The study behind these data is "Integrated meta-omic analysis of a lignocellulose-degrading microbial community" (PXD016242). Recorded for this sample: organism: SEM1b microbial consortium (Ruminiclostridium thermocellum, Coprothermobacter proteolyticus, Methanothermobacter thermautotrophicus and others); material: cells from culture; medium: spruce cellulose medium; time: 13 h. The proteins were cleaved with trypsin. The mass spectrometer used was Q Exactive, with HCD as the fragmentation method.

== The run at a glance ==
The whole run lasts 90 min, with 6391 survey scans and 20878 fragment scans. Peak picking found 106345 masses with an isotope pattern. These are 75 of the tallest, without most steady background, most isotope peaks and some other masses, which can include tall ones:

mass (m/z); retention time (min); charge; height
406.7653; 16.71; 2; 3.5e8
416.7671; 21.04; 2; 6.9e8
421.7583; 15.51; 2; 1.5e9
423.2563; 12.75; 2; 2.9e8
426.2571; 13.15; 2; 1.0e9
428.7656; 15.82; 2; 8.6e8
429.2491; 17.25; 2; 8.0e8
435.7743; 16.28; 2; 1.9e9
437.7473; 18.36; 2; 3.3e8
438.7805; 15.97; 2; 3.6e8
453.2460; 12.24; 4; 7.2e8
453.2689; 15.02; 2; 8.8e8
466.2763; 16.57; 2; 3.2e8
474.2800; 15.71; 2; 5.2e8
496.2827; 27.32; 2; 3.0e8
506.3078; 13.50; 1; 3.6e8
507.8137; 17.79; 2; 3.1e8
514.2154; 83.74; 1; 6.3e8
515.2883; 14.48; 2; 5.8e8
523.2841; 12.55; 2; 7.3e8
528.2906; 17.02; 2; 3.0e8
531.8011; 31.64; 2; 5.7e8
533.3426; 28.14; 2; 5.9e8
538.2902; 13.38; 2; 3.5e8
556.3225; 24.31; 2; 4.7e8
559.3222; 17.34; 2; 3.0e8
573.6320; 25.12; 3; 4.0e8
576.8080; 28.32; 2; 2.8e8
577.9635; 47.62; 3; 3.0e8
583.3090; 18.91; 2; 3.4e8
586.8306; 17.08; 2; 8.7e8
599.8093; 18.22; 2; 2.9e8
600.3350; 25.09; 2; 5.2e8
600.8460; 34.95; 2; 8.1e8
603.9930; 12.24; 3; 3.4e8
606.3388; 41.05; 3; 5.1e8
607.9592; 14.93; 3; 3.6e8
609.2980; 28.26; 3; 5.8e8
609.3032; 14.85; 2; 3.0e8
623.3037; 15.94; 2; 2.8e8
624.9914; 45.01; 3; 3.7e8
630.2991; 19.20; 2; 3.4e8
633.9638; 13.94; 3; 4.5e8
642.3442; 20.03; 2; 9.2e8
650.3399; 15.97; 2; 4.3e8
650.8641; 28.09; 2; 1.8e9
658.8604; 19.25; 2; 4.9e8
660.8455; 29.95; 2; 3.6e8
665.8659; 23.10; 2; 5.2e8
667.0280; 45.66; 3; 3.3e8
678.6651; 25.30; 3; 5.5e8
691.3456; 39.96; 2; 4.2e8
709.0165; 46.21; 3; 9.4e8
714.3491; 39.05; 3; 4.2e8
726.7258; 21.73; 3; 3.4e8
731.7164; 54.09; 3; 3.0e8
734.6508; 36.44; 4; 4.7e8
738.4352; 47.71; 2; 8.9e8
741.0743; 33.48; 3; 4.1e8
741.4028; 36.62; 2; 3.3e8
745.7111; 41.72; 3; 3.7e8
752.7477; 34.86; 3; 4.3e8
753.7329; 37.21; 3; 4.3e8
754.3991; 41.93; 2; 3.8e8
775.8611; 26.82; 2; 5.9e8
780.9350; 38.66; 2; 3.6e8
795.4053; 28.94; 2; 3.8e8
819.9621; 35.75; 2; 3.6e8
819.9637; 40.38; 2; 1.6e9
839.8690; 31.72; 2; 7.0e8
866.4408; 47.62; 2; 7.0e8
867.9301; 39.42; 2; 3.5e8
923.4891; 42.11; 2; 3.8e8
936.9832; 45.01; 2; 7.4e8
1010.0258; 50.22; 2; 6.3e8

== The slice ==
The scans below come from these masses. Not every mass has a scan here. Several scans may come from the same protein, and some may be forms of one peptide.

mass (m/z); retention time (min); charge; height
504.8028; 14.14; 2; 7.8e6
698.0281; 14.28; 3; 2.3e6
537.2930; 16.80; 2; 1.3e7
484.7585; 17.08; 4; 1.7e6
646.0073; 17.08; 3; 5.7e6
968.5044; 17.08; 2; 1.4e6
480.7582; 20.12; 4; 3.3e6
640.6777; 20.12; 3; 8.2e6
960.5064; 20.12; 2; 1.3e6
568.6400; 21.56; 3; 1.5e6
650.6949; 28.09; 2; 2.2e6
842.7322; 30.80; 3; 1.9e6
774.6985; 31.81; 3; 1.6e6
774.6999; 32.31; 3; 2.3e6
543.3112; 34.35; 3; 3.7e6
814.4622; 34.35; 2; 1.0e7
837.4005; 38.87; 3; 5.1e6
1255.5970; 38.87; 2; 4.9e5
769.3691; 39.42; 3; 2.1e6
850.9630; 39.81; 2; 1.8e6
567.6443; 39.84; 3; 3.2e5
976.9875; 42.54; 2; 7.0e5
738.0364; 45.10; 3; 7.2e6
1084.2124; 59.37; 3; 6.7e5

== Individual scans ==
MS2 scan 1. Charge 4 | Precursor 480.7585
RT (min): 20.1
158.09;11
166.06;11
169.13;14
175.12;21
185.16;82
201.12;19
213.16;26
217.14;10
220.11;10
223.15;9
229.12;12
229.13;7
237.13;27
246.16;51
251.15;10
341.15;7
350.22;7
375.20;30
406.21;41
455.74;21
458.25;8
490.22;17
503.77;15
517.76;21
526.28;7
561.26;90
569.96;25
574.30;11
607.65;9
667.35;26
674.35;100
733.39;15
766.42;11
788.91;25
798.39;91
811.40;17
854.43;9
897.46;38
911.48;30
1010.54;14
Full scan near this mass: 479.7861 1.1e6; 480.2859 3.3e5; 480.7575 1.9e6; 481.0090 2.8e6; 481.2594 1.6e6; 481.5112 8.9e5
Candidate: VLMGIRPQDVHLADEAR [very high]
Peak assignments:
158.09;11 <y1-17>
166.06;11 <?>
169.13;14 <?>
175.12;21 <y1>
185.16;82 <a2>
201.12;19 <?>
213.16;26 <b2>
217.14;10 <?>
220.11;10 <?>
223.15;9 <internal HL-28>
229.12;12 <?>
229.13;7 <y2-17>
237.13;27 <internal VH>
246.16;51 <y2>
251.15;10 <internal HL>
341.15;7 <internal PQD>
350.22;7 <internal VHL>
375.20;30 <y3>
406.21;41 <y7^2>
455.74;21 <y8^2>
458.25;8 <internal MGIR>
490.22;17 <y4>
503.77;15 <?>
517.76;21 <?>
526.28;7 <y14^3>
561.26;90 <y5>
569.96;25 <y15^3>
574.30;11 <?>
607.65;9 <y16^3>
667.35;26 <?>
674.35;100 <y6>
733.39;15 <?>
766.42;11 <?>
788.91;25 <y14^2>
798.39;91 <?>
811.40;17 <y7>
854.43;9 <y15^2>
897.46;38 <?>
911.48;30 <?>
1010.54;14 <b9>

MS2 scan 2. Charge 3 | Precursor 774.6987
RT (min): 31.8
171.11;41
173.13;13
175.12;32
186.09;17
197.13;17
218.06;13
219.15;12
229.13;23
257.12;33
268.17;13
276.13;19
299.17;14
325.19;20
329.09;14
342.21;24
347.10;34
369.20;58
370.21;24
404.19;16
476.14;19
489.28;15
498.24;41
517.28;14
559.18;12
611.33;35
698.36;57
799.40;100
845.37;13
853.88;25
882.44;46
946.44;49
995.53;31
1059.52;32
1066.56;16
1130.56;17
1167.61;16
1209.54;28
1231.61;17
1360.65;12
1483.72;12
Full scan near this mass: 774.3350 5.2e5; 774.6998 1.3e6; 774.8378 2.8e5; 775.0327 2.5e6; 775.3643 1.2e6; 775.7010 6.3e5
Candidate: LGAGAFVC(cam)GEETALM(ox)TSIEGHR [very high]
Peak assignments:
171.11;41 <b2>
173.13;13 <?>
175.12;32 <y1>
186.09;17 <internal GAG>
197.13;17 <?>
218.06;13 <internal C(cam)G>
219.15;12 <?>
229.13;23 <?>
257.12;33 <internal GAGA>
268.17;13 <?>
276.13;19 <internal GAF>
299.17;14 <b4>
325.19;20 <?>
329.09;14 <internal C(cam)GE-18>
342.21;24 <a5>
347.10;34 <internal C(cam)GE>
369.20;58 <y3>
370.21;24 <b5>
404.19;16 <?>
476.14;19 <internal C(cam)GEE>
489.28;15 <a6>
498.24;41 <y4>
517.28;14 <b6>
559.18;12 <?>
611.33;35 <y5>
698.36;57 <y6>
799.40;100 <y7>
845.37;13 <y15-17^2>
853.88;25 <y15^2>
882.44;46 <y8-64>
946.44;49 <y8>
995.53;31 <y9-64>
1059.52;32 <y9>
1066.56;16 <y10-64>
1130.56;17 <y10>
1167.61;16 <y11-64>
1209.54;28 <?>
1231.61;17 <y11>
1360.65;12 <y12>
1483.72;12 <?>

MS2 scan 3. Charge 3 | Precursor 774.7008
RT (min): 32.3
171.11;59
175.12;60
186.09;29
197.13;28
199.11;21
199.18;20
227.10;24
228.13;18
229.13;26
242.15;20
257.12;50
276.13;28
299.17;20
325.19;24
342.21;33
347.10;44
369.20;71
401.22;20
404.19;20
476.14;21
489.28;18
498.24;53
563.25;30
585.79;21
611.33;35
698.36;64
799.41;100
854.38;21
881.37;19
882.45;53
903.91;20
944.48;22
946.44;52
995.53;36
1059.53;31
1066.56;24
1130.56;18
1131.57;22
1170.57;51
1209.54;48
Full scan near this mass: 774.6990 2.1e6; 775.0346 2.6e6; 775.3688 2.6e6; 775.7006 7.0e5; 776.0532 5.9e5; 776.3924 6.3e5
The same precursor as scan 2. The peaks in common include scan 2's y3, y4, y5, y6, y7, y8, y9 and y10.
Candidate: LGAGAFVC(cam)GEETALM(ox)TSIEGHR [very high]
Peak assignments:
171.11;59 <b2>
175.12;60 <y1>
186.09;29 <internal GAG>
197.13;28 <?>
199.11;21 <?>
199.18;20 <?>
227.10;24 <?>
228.13;18 <?>
229.13;26 <?>
242.15;20 <b3>
257.12;50 <internal GAGA>
276.13;28 <internal GAF>
299.17;20 <b4>
325.19;24 <?>
342.21;33 <?>
347.10;44 <internal C(cam)GE>
369.20;71 <y3>
401.22;20 <?>
404.19;20 <?>
476.14;21 <internal C(cam)GEE>
489.28;18 <?>
498.24;53 <y4>
563.25;30 <?>
585.79;21 <?>
611.33;35 <y5>
698.36;64 <y6>
799.41;100 <y7>
854.38;21 <?>
881.37;19 <?>
882.45;53 <y8-64>
903.91;20 <?>
944.48;22 <?>
946.44;52 <y8>
995.53;36 <y9-64>
1059.53;31 <y9>
1066.56;24 <y10-64>
1130.56;18 <y10>
1131.57;22 <y10 isotope>
1170.57;51 <?>
1209.54;48 <?>

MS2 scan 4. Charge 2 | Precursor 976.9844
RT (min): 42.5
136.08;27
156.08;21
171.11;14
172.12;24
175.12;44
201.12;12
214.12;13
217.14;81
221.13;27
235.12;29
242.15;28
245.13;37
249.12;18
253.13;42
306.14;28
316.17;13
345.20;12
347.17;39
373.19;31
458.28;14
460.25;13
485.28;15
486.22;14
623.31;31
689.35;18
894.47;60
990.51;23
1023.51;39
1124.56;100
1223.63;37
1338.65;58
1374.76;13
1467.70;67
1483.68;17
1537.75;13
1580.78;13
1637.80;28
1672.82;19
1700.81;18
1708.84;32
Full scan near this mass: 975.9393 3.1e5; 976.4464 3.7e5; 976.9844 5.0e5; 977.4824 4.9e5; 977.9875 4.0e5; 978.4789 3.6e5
Candidate: MIAGLEDVTEGTIYIGDR [very high]
Peak assignments:
136.08;27 <imm. Y>
156.08;21 <?>
171.11;14 <internal GL>
172.12;24 <?>
175.12;44 <y1>
201.12;12 <internal VT>
214.12;13 <?>
217.14;81 <a2>
221.13;27 <?>
235.12;29 <?>
242.15;28 <internal IAG>
245.13;37 <b2>
249.12;18 <?>
253.13;42 <?>
306.14;28 <?>
316.17;13 <b3>
345.20;12 <a4>
347.17;39 <y3>
373.19;31 <b4>
458.28;14 <?>
460.25;13 <y4>
485.28;15 <?>
486.22;14 <?>
623.31;31 <y5>
689.35;18 <?>
894.47;60 <y8>
990.51;23 <?>
1023.51;39 <y9>
1124.56;100 <y10>
1223.63;37 <y11>
1338.65;58 <y12>
1374.76;13 <?>
1467.70;67 <y13>
1483.68;17 <?>
1537.75;13 <?>
1580.78;13 <y14>
1637.80;28 <y15>
1672.82;19 <?>
1700.81;18 <?>
1708.84;32 <y16>

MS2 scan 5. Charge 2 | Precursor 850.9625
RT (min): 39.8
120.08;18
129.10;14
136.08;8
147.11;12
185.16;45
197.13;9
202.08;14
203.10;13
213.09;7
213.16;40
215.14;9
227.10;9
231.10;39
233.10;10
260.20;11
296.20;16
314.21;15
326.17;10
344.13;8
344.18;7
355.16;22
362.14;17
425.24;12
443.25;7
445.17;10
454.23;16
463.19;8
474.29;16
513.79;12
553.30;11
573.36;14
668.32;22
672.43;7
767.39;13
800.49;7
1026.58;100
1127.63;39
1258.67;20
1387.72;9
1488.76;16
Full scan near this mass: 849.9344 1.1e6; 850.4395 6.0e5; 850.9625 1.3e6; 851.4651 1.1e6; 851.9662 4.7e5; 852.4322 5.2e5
Candidate: VLTEMTPEQVVDVIK [very high]
Peak assignments:
120.08;18 <?>
129.10;14 <y1-18>
136.08;8 <?>
147.11;12 <y1>
185.16;45 <a2>
197.13;9 <internal LT-18>
202.08;14 <?>
203.10;13 <internal TE-28>
213.09;7 <internal TE-18>
213.16;40 <b2>
215.14;9 <internal LT>
227.10;9 <internal PE>
231.10;39 <internal TE>
233.10;10 <internal MT>
260.20;11 <y2>
296.20;16 <b3-18>
314.21;15 <b3>
326.17;10 <internal LTE-18>
344.13;8 <internal TEM-18>
344.18;7 <internal LTE>
355.16;22 <internal PEQ>
362.14;17 <internal TEM>
425.24;12 <b4-18>
443.25;7 <b4>
445.17;10 <?>
454.23;16 <internal PEQV>
463.19;8 <internal TEMT>
474.29;16 <y4>
513.79;12 <y9^2>
553.30;11 <internal PEQVV>
573.36;14 <y5>
668.32;22 <internal PEQVVD>
672.43;7 <y6>
767.39;13 <?>
800.49;7 <y7>
1026.58;100 <y9>
1127.63;39 <y10>
1258.67;20 <y11>
1387.72;9 <y12>
1488.76;16 <y13>

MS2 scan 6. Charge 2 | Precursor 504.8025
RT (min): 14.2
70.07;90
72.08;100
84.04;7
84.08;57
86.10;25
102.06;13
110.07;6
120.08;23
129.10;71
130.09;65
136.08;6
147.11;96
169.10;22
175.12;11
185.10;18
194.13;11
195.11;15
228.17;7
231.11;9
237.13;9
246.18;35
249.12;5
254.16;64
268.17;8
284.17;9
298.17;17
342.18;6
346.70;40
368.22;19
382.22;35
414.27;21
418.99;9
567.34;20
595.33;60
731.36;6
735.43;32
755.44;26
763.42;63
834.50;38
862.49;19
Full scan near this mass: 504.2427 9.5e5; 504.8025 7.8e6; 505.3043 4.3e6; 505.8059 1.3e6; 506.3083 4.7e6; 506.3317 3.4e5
Candidate: PRPPFPAVK [very high]
Peak assignments:
70.07;90 <imm. P>
72.08;100 <imm. V>
84.04;7 <?>
84.08;57 <imm. K-17>
86.10;25 <?>
102.06;13 <?>
110.07;6 <?>
120.08;23 <imm. F>
129.10;71 <y1-18>
130.09;65 <y1-17>
136.08;6 <?>
147.11;96 <y1>
169.10;22 <internal PA>
175.12;11 <?>
185.10;18 <?>
194.13;11 <?>
195.11;15 <internal PP>
228.17;7 <y2-18>
231.11;9 <?>
237.13;9 <b2-17>
246.18;35 <y2>
249.12;5 <?>
254.16;64 <b2>
268.17;8 <internal PAV>
284.17;9 <?>
298.17;17 <b5^2>
342.18;6 <internal PPF>
346.70;40 <b6^2>
368.22;19 <?>
382.22;35 <b7^2>
414.27;21 <y4>
418.99;9 <?>
567.34;20 <a5>
595.33;60 <b5>
731.36;6 <?>
735.43;32 <a7>
755.44;26 <y7>
763.42;63 <b7>
834.50;38 <a8>
862.49;19 <b8>

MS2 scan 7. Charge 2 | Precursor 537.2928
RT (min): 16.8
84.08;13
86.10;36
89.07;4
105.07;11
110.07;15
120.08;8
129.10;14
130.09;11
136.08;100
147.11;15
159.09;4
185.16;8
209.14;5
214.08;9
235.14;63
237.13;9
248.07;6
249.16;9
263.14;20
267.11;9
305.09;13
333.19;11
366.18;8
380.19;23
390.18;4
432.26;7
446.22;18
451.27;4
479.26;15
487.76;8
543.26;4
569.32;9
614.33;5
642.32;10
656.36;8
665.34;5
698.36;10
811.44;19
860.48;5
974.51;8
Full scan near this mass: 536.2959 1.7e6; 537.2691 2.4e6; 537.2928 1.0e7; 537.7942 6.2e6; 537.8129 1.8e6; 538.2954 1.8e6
Candidate: VYLEHVWK [very high]
Peak assignments:
84.08;13 <imm. K-17>
86.10;36 <imm. L/I>
89.07;4 <?>
105.07;11 <?>
110.07;15 <imm. H>
120.08;8 <?>
129.10;14 <y1-18>
130.09;11 <y1-17>
136.08;100 <imm. Y>
147.11;15 <y1>
159.09;4 <imm. W>
185.16;8 <?>
209.14;5 <internal HV-28>
214.08;9 <?>
235.14;63 <a2>
237.13;9 <internal HV>
248.07;6 <?>
249.16;9 <?>
263.14;20 <b2>
267.11;9 <internal EH>
305.09;13 <?>
333.19;11 <y2>
366.18;8 <internal EHV>
380.19;23 <internal LEH>
390.18;4 <?>
432.26;7 <y3>
446.22;18 <?>
451.27;4 <?>
479.26;15 <internal LEHV>
487.76;8 <y7^2>
543.26;4 <internal YLEH>
569.32;9 <y4>
614.33;5 <a5>
642.32;10 <b5>
656.36;8 <?>
665.34;5 <?>
698.36;10 <y5>
811.44;19 <y6>
860.48;5 <?>
974.51;8 <y7>

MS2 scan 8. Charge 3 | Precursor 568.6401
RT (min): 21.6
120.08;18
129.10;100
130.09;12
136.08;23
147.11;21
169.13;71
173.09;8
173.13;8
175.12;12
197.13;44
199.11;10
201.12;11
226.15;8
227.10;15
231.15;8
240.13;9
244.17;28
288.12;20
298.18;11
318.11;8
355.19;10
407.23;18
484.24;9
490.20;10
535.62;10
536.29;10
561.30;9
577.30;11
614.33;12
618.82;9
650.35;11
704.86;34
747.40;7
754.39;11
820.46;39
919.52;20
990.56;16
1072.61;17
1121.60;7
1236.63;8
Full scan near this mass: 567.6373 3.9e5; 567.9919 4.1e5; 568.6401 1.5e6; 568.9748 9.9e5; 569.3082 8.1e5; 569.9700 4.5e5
Candidate: VPVTADMAVGLKDYPK [very high]
Peak assignments:
120.08;18 <?>
129.10;100 <y1-18>
130.09;12 <y1-17>
136.08;23 <imm. Y>
147.11;21 <y1>
169.13;71 <a2>
173.09;8 <internal TA>
173.13;8 <internal VT-28>
175.12;12 <?>
197.13;44 <b2>
199.11;10 <?>
201.12;11 <internal VT>
226.15;8 <y2-18>
227.10;15 <?>
231.15;8 <?>
240.13;9 <?>
244.17;28 <y2>
288.12;20 <internal TAD>
298.18;11 <internal PVT>
318.11;8 <internal ADM>
355.19;10 <?>
407.23;18 <y3>
484.24;9 <internal PVTAD>
490.20;10 <?>
535.62;10 <y15^3>
536.29;10 <?>
561.30;9 <y10^2>
577.30;11 <?>
614.33;12 <?>
618.82;9 <y11^2>
650.35;11 <y5>
704.86;34 <y13^2>
747.40;7 <?>
754.39;11 <y14^2>
820.46;39 <y7>
919.52;20 <y8>
990.56;16 <y9>
1072.61;17 <?>
1121.60;7 <y10>
1236.63;8 <y11>

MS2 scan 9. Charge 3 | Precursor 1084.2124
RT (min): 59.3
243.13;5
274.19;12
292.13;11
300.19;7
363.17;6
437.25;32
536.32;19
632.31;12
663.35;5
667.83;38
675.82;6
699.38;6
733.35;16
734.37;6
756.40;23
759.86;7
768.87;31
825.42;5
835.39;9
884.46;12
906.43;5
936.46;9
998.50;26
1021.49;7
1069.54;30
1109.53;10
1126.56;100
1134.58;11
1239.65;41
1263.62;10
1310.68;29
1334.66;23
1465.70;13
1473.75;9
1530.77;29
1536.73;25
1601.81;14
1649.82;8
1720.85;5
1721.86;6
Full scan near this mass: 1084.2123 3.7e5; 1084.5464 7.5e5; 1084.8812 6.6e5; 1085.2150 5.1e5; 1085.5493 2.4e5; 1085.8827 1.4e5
Candidate: SVLEGDPHSVIEAMAIAGYAIGANQGYVYVR [very high]
Peak assignments:
243.13;5 <internal LE>
274.19;12 <y2>
292.13;11 <internal AGY>
300.19;7 <b3>
363.17;6 <internal AGYA>
437.25;32 <y3>
536.32;19 <y4>
632.31;12 <b12^2>
663.35;5 <internal PHSVIE>
667.83;38 <b13^2>
675.82;6 <?>
699.38;6 <y5>
733.35;16 <b14^2>
734.37;6 <?>
756.40;23 <y6>
759.86;7 <b15-18^2>
768.87;31 <b15^2>
825.42;5 <b16^2>
835.39;9 <b8>
884.46;12 <y7>
906.43;5 <?>
936.46;9 <?>
998.50;26 <y8>
1021.49;7 <b10>
1069.54;30 <y9>
1109.53;10 <y10-17>
1126.56;100 <y10>
1134.58;11 <b11>
1239.65;41 <y11>
1263.62;10 <b12>
1310.68;29 <y12>
1334.66;23 <b13>
1465.70;13 <b14>
1473.75;9 <y13>
1530.77;29 <y14>
1536.73;25 <b15>
1601.81;14 <y15>
1649.82;8 <b16>
1720.85;5 <b17>
1721.86;6 <b17 isotope>

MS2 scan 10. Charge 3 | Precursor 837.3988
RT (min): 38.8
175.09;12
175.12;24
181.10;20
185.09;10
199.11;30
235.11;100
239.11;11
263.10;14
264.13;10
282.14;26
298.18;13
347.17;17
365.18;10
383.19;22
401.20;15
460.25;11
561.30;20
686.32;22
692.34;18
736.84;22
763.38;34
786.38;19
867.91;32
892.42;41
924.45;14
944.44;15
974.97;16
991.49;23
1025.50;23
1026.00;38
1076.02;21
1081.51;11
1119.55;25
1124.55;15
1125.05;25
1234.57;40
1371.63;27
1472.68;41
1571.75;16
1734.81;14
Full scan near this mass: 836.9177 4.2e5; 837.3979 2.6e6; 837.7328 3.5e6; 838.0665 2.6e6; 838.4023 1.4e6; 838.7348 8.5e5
Candidate: DFPTTTIYVTHDQVEAMTLGDR [very high]
Peak assignments:
175.09;12 <?>
175.12;24 <y1>
181.10;20 <internal PT-18>
185.09;10 <?>
199.11;30 <internal PT>
235.11;100 <a2>
239.11;11 <internal TH>
263.10;14 <b2>
264.13;10 <?>
282.14;26 <?>
298.18;13 <?>
347.17;17 <y3>
365.18;10 <?>
383.19;22 <?>
401.20;15 <internal PTTT>
460.25;11 <y4>
561.30;20 <y5>
686.32;22 <y12^2>
692.34;18 <y6>
736.84;22 <y13^2>
763.38;34 <y7>
786.38;19 <y14^2>
867.91;32 <y15^2>
892.42;41 <y8>
924.45;14 <y16^2>
944.44;15 <?>
974.97;16 <y17^2>
991.49;23 <y9>
1025.50;23 <y18^2>
1026.00;38 <y18^2 isotope>
1076.02;21 <y19^2>
1081.51;11 <?>
1119.55;25 <y10>
1124.55;15 <y20^2>
1125.05;25 <y20^2 isotope>
1234.57;40 <y11>
1371.63;27 <y12>
1472.68;41 <y13>
1571.75;16 <y14>
1734.81;14 <y15>

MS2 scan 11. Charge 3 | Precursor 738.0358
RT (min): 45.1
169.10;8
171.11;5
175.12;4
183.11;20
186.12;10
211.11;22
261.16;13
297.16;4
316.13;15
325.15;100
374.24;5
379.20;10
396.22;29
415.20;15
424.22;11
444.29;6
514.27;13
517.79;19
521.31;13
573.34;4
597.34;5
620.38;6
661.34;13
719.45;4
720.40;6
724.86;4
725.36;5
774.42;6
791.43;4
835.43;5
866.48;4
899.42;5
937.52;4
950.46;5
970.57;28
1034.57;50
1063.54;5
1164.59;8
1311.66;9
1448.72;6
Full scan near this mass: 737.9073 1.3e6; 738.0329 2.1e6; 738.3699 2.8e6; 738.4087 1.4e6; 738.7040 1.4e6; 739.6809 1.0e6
Candidate: LGTETYVHFTLDDFELVGR [high]
Peak assignments:
169.10;8 <?>
171.11;5 <b2>
175.12;4 <y1>
183.11;20 <?>
186.12;10 <?>
211.11;22 <?>
261.16;13 <?>
297.16;4 <?>
316.13;15 <?>
325.15;100 <?>
374.24;5 <?>
379.20;10 <?>
396.22;29 <?>
415.20;15 <?>
424.22;11 <?>
444.29;6 <y4>
514.27;13 <?>
517.79;19 <?>
521.31;13 <?>
573.34;4 <y5>
597.34;5 <?>
620.38;6 <?>
661.34;13 <?>
719.45;4 <?>
720.40;6 <y6>
724.86;4 <y12^2>
725.36;5 <y12^2 isotope>
774.42;6 <?>
791.43;4 <?>
835.43;5 <y7>
866.48;4 <?>
899.42;5 <?>
937.52;4 <?>
950.46;5 <y8>
970.57;28 <?>
1034.57;50 <?>
1063.54;5 <y9>
1164.59;8 <y10>
1311.66;9 <y11>
1448.72;6 <y12>

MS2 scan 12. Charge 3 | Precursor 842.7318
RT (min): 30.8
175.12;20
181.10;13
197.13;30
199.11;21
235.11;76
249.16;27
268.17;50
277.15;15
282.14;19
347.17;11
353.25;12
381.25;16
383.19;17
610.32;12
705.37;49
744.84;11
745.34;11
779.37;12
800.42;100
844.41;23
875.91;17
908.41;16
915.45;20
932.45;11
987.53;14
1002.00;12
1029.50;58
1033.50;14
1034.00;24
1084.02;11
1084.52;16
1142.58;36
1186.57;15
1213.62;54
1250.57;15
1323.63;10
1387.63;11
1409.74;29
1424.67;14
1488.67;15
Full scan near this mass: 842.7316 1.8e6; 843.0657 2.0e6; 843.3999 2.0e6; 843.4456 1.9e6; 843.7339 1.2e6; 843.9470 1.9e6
Against scan 10, this peptide measures about 16.00 Da heavier. Recurring here: that scan's y1 and y3. Shifted by that mass: scan 10's y7 to 779.37, y8 to 908.41, y11 to 1250.57, y12 to 1387.63, y13 to 1488.67.
Candidate: DFPTTTIYVTHDQVEAM(ox)TLGDR [very high]
Peak assignments:
175.12;20 <y1>
181.10;13 <?>
197.13;30 <?>
199.11;21 <?>
235.11;76 <a2>
249.16;27 <?>
268.17;50 <?>
277.15;15 <?>
282.14;19 <?>
347.17;11 <y3>
353.25;12 <?>
381.25;16 <?>
383.19;17 <?>
610.32;12 <?>
705.37;49 <?>
744.84;11 <y13^2>
745.34;11 <y13^2 isotope>
779.37;12 <y7>
800.42;100 <?>
844.41;23 <y8-64>
875.91;17 <y15^2>
908.41;16 <y8>
915.45;20 <?>
932.45;11 <y16^2>
987.53;14 <?>
1002.00;12 <?>
1029.50;58 <?>
1033.50;14 <y18^2>
1034.00;24 <y18^2 isotope>
1084.02;11 <y19^2>
1084.52;16 <y19^2 isotope>
1142.58;36 <?>
1186.57;15 <y11-64>
1213.62;54 <?>
1250.57;15 <y11>
1323.63;10 <y12-64>
1387.63;11 <y12>
1409.74;29 <?>
1424.67;14 <y13-64>
1488.67;15 <y13>

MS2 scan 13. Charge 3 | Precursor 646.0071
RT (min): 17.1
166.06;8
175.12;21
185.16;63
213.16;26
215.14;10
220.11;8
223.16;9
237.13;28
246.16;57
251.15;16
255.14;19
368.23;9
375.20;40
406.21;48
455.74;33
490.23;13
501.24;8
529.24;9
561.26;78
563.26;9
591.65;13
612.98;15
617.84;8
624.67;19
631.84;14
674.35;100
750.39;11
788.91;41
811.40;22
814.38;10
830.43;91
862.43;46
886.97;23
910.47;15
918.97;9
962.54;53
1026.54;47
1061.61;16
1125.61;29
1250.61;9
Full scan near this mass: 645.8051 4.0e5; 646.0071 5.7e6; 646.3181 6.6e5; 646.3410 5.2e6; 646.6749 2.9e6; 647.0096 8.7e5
Compared with scan 1, this peptide measures about 15.99 Da heavier. The peaks in common include that scan's y3, y4, y5, y6, y7, y7^2, y8^2 and y14^2. Moved by the same mass, divided by the ion's charge: scan 1's b9 to 1026.54, y15^2 to 862.43, y16^3 to 612.98.
Candidate: VLM(ox)GIRPQDVHLADEAR [very high]
Peak assignments:
166.06;8 <?>
175.12;21 <y1>
185.16;63 <a2>
213.16;26 <b2>
215.14;10 <?>
220.11;8 <?>
223.16;9 <internal HL-28>
237.13;28 <internal VH>
246.16;57 <y2>
251.15;16 <internal HL>
255.14;19 <?>
368.23;9 <?>
375.20;40 <y3>
406.21;48 <y7^2>
455.74;33 <y8^2>
490.23;13 <y4>
501.24;8 <?>
529.24;9 <?>
561.26;78 <y5>
563.26;9 <?>
591.65;13 <?>
612.98;15 <y16^3>
617.84;8 <?>
624.67;19 <p-64^3>
631.84;14 <b11^2>
674.35;100 <y6>
750.39;11 <?>
788.91;41 <y14^2>
811.40;22 <y7>
814.38;10 <?>
830.43;91 <y15-64^2>
862.43;46 <y15^2>
886.97;23 <y16-64^2>
910.47;15 <y8>
918.97;9 <y16^2>
962.54;53 <b9-64>
1026.54;47 <b9>
1061.61;16 <b10-64>
1125.61;29 <b10>
1250.61;9 <y11>

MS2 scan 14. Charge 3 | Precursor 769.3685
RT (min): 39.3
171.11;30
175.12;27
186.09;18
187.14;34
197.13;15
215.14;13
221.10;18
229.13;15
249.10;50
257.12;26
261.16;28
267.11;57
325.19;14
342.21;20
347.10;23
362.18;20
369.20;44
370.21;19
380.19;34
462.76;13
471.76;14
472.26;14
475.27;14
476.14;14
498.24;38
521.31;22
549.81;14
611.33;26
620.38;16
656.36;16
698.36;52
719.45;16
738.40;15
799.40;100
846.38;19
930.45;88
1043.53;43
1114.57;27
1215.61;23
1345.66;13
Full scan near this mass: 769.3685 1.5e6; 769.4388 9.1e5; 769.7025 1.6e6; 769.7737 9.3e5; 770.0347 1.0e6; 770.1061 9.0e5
Relative to scan 2, the neutral mass is about 15.99 Da lighter. The peaks in common include scan 2's b2, b5, y1, y3, y4, y5, y6 and y7. Shifted by that mass: scan 2's y8 to 930.45, y9 to 1043.53, y10 to 1114.57, y11 to 1215.61.
Candidate: LGAGAFVC(cam)GEETALMTSIEGHR [very high]
Peak assignments:
171.11;30 <b2>
175.12;27 <y1>
186.09;18 <internal GAG>
187.14;34 <?>
197.13;15 <?>
215.14;13 <?>
221.10;18 <?>
229.13;15 <?>
249.10;50 <?>
257.12;26 <internal GAGA>
261.16;28 <?>
267.11;57 <?>
325.19;14 <?>
342.21;20 <a5>
347.10;23 <internal C(cam)GE>
362.18;20 <?>
369.20;44 <y3>
370.21;19 <b5>
380.19;34 <?>
462.76;13 <?>
471.76;14 <?>
472.26;14 <?>
475.27;14 <?>
476.14;14 <internal C(cam)GEE>
498.24;38 <y4>
521.31;22 <?>
549.81;14 <?>
611.33;26 <y5>
620.38;16 <?>
656.36;16 <?>
698.36;52 <y6>
719.45;16 <?>
738.40;15 <?>
799.40;100 <y7>
846.38;19 <?>
930.45;88 <y8>
1043.53;43 <y9>
1114.57;27 <y10>
1215.61;23 <y11>
1345.66;13 <?>
Likely co-fragmented peptide: EHILLAHQVGVNYIVVFLNK (3+), giving y2 261.16, b2 267.11, b3 380.19, y4 521.31, y5 620.38, y6 719.45

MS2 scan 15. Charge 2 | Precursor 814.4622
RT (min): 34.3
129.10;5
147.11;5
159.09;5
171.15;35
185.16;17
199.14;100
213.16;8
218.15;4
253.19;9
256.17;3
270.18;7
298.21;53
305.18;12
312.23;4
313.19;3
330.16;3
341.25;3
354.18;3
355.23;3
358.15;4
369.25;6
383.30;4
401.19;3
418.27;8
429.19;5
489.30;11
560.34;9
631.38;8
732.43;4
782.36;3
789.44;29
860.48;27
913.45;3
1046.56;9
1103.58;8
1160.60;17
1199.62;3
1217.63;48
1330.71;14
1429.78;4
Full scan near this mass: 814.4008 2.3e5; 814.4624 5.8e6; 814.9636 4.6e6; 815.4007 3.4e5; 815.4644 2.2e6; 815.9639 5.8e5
Candidate: VVIVGGGAGGLSTASNIR [high]
Peak assignments:
129.10;5 <?>
147.11;5 <?>
159.09;5 <?>
171.15;35 <a2>
185.16;17 <internal VI-28>
199.14;100 <b2>
213.16;8 <internal VI>
218.15;4 <?>
253.19;9 <?>
256.17;3 <?>
270.18;7 <internal IVG>
298.21;53 <?>
305.18;12 <?>
312.23;4 <b3>
313.19;3 <?>
330.16;3 <?>
341.25;3 <?>
354.18;3 <?>
355.23;3 <?>
358.15;4 <?>
369.25;6 <internal VIVG>
383.30;4 <?>
401.19;3 <?>
418.27;8 <?>
429.19;5 <?>
489.30;11 <?>
560.34;9 <?>
631.38;8 <?>
732.43;4 <?>
782.36;3 <?>
789.44;29 <?>
860.48;27 <?>
913.45;3 <?>
1046.56;9 <y11>
1103.58;8 <y12>
1160.60;17 <y13>
1199.62;3 <y14-18>
1217.63;48 <y14>
1330.71;14 <?>
1429.78;4 <y16>

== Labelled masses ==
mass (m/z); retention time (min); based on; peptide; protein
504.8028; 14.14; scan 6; PRPPFPAVK; NADH dehydrogenase (Quinone) (A3DCA0)
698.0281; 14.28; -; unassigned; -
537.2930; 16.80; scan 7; VYLEHVWK; Sugar-binding transport ATP-binding protein (B5Y7I8)
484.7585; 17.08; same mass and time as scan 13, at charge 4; VLM(ox)GIRPQDVHLADEAR; Sugar-binding transport ATP-binding protein (B5Y7I8)
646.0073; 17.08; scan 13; VLM(ox)GIRPQDVHLADEAR; Sugar-binding transport ATP-binding protein (B5Y7I8)
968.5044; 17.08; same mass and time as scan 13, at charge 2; VLM(ox)GIRPQDVHLADEAR; Sugar-binding transport ATP-binding protein (B5Y7I8)
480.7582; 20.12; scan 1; VLMGIRPQDVHLADEAR; Sugar-binding transport ATP-binding protein (B5Y7I8)
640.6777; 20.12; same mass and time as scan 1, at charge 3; VLMGIRPQDVHLADEAR; Sugar-binding transport ATP-binding protein (B5Y7I8)
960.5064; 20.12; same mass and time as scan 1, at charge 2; VLMGIRPQDVHLADEAR; Sugar-binding transport ATP-binding protein (B5Y7I8)
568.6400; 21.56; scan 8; VPVTADMAVGLKDYPK; Sugar-binding transport ATP-binding protein (B5Y7I8)
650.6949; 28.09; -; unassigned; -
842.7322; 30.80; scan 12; DFPTTTIYVTHDQVEAM(ox)TLGDR; Sugar-binding transport ATP-binding protein (B5Y7I8)
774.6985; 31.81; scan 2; LGAGAFVC(cam)GEETALM(ox)TSIEGHR; NADH dehydrogenase (Quinone) (A3DCA0)
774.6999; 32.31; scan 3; LGAGAFVC(cam)GEETALM(ox)TSIEGHR; NADH dehydrogenase (Quinone) (A3DCA0)
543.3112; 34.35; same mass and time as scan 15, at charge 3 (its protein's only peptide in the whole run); VVIVGGGAGGLSTASNIR; FAD-dependent oxidoreductase (A0A7J4MTF4) (rests on one peptide)
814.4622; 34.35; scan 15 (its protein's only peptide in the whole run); VVIVGGGAGGLSTASNIR; FAD-dependent oxidoreductase (A0A7J4MTF4) (rests on one peptide)
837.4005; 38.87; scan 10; DFPTTTIYVTHDQVEAMTLGDR; Sugar-binding transport ATP-binding protein (B5Y7I8)
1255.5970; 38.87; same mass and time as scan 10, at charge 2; DFPTTTIYVTHDQVEAMTLGDR; Sugar-binding transport ATP-binding protein (B5Y7I8)
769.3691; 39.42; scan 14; LGAGAFVC(cam)GEETALMTSIEGHR; NADH dehydrogenase (Quinone) (A3DCA0)
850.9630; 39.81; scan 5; VLTEMTPEQVVDVIK; NADH dehydrogenase (Quinone) (A3DCA0)
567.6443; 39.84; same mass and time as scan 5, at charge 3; VLTEMTPEQVVDVIK; NADH dehydrogenase (Quinone) (A3DCA0)
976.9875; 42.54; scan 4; MIAGLEDVTEGTIYIGDR; Sugar-binding transport ATP-binding protein (B5Y7I8)
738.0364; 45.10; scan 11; LGTETYVHFTLDDFELVGR; Sugar-binding transport ATP-binding protein (B5Y7I8)
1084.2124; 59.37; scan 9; SVLEGDPHSVIEAMAIAGYAIGANQGYVYVR; NADH dehydrogenase (Quinone) (A3DCA0)

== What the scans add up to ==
- Scans 1, 4, 7, 8, 10, 11, 12 and 13: 6 peptides of Sugar-binding transport ATP-binding protein (COPRO5265_0369, B5Y7I8, Coprothermobacter proteolyticus). These scans cover residues 4-11, 48-65, 182-203, 262-277, 280-296 and 315-333 of its 395 residues.
- Scans 2, 3, 5, 6, 9 and 14: 4 peptides of NADH dehydrogenase (Quinone) (Cthe_0341, A3DCA0, Acetivibrio thermocellus). These scans cover residues 145-159, 206-236, 276-297 and 302-310 of its 597 residues.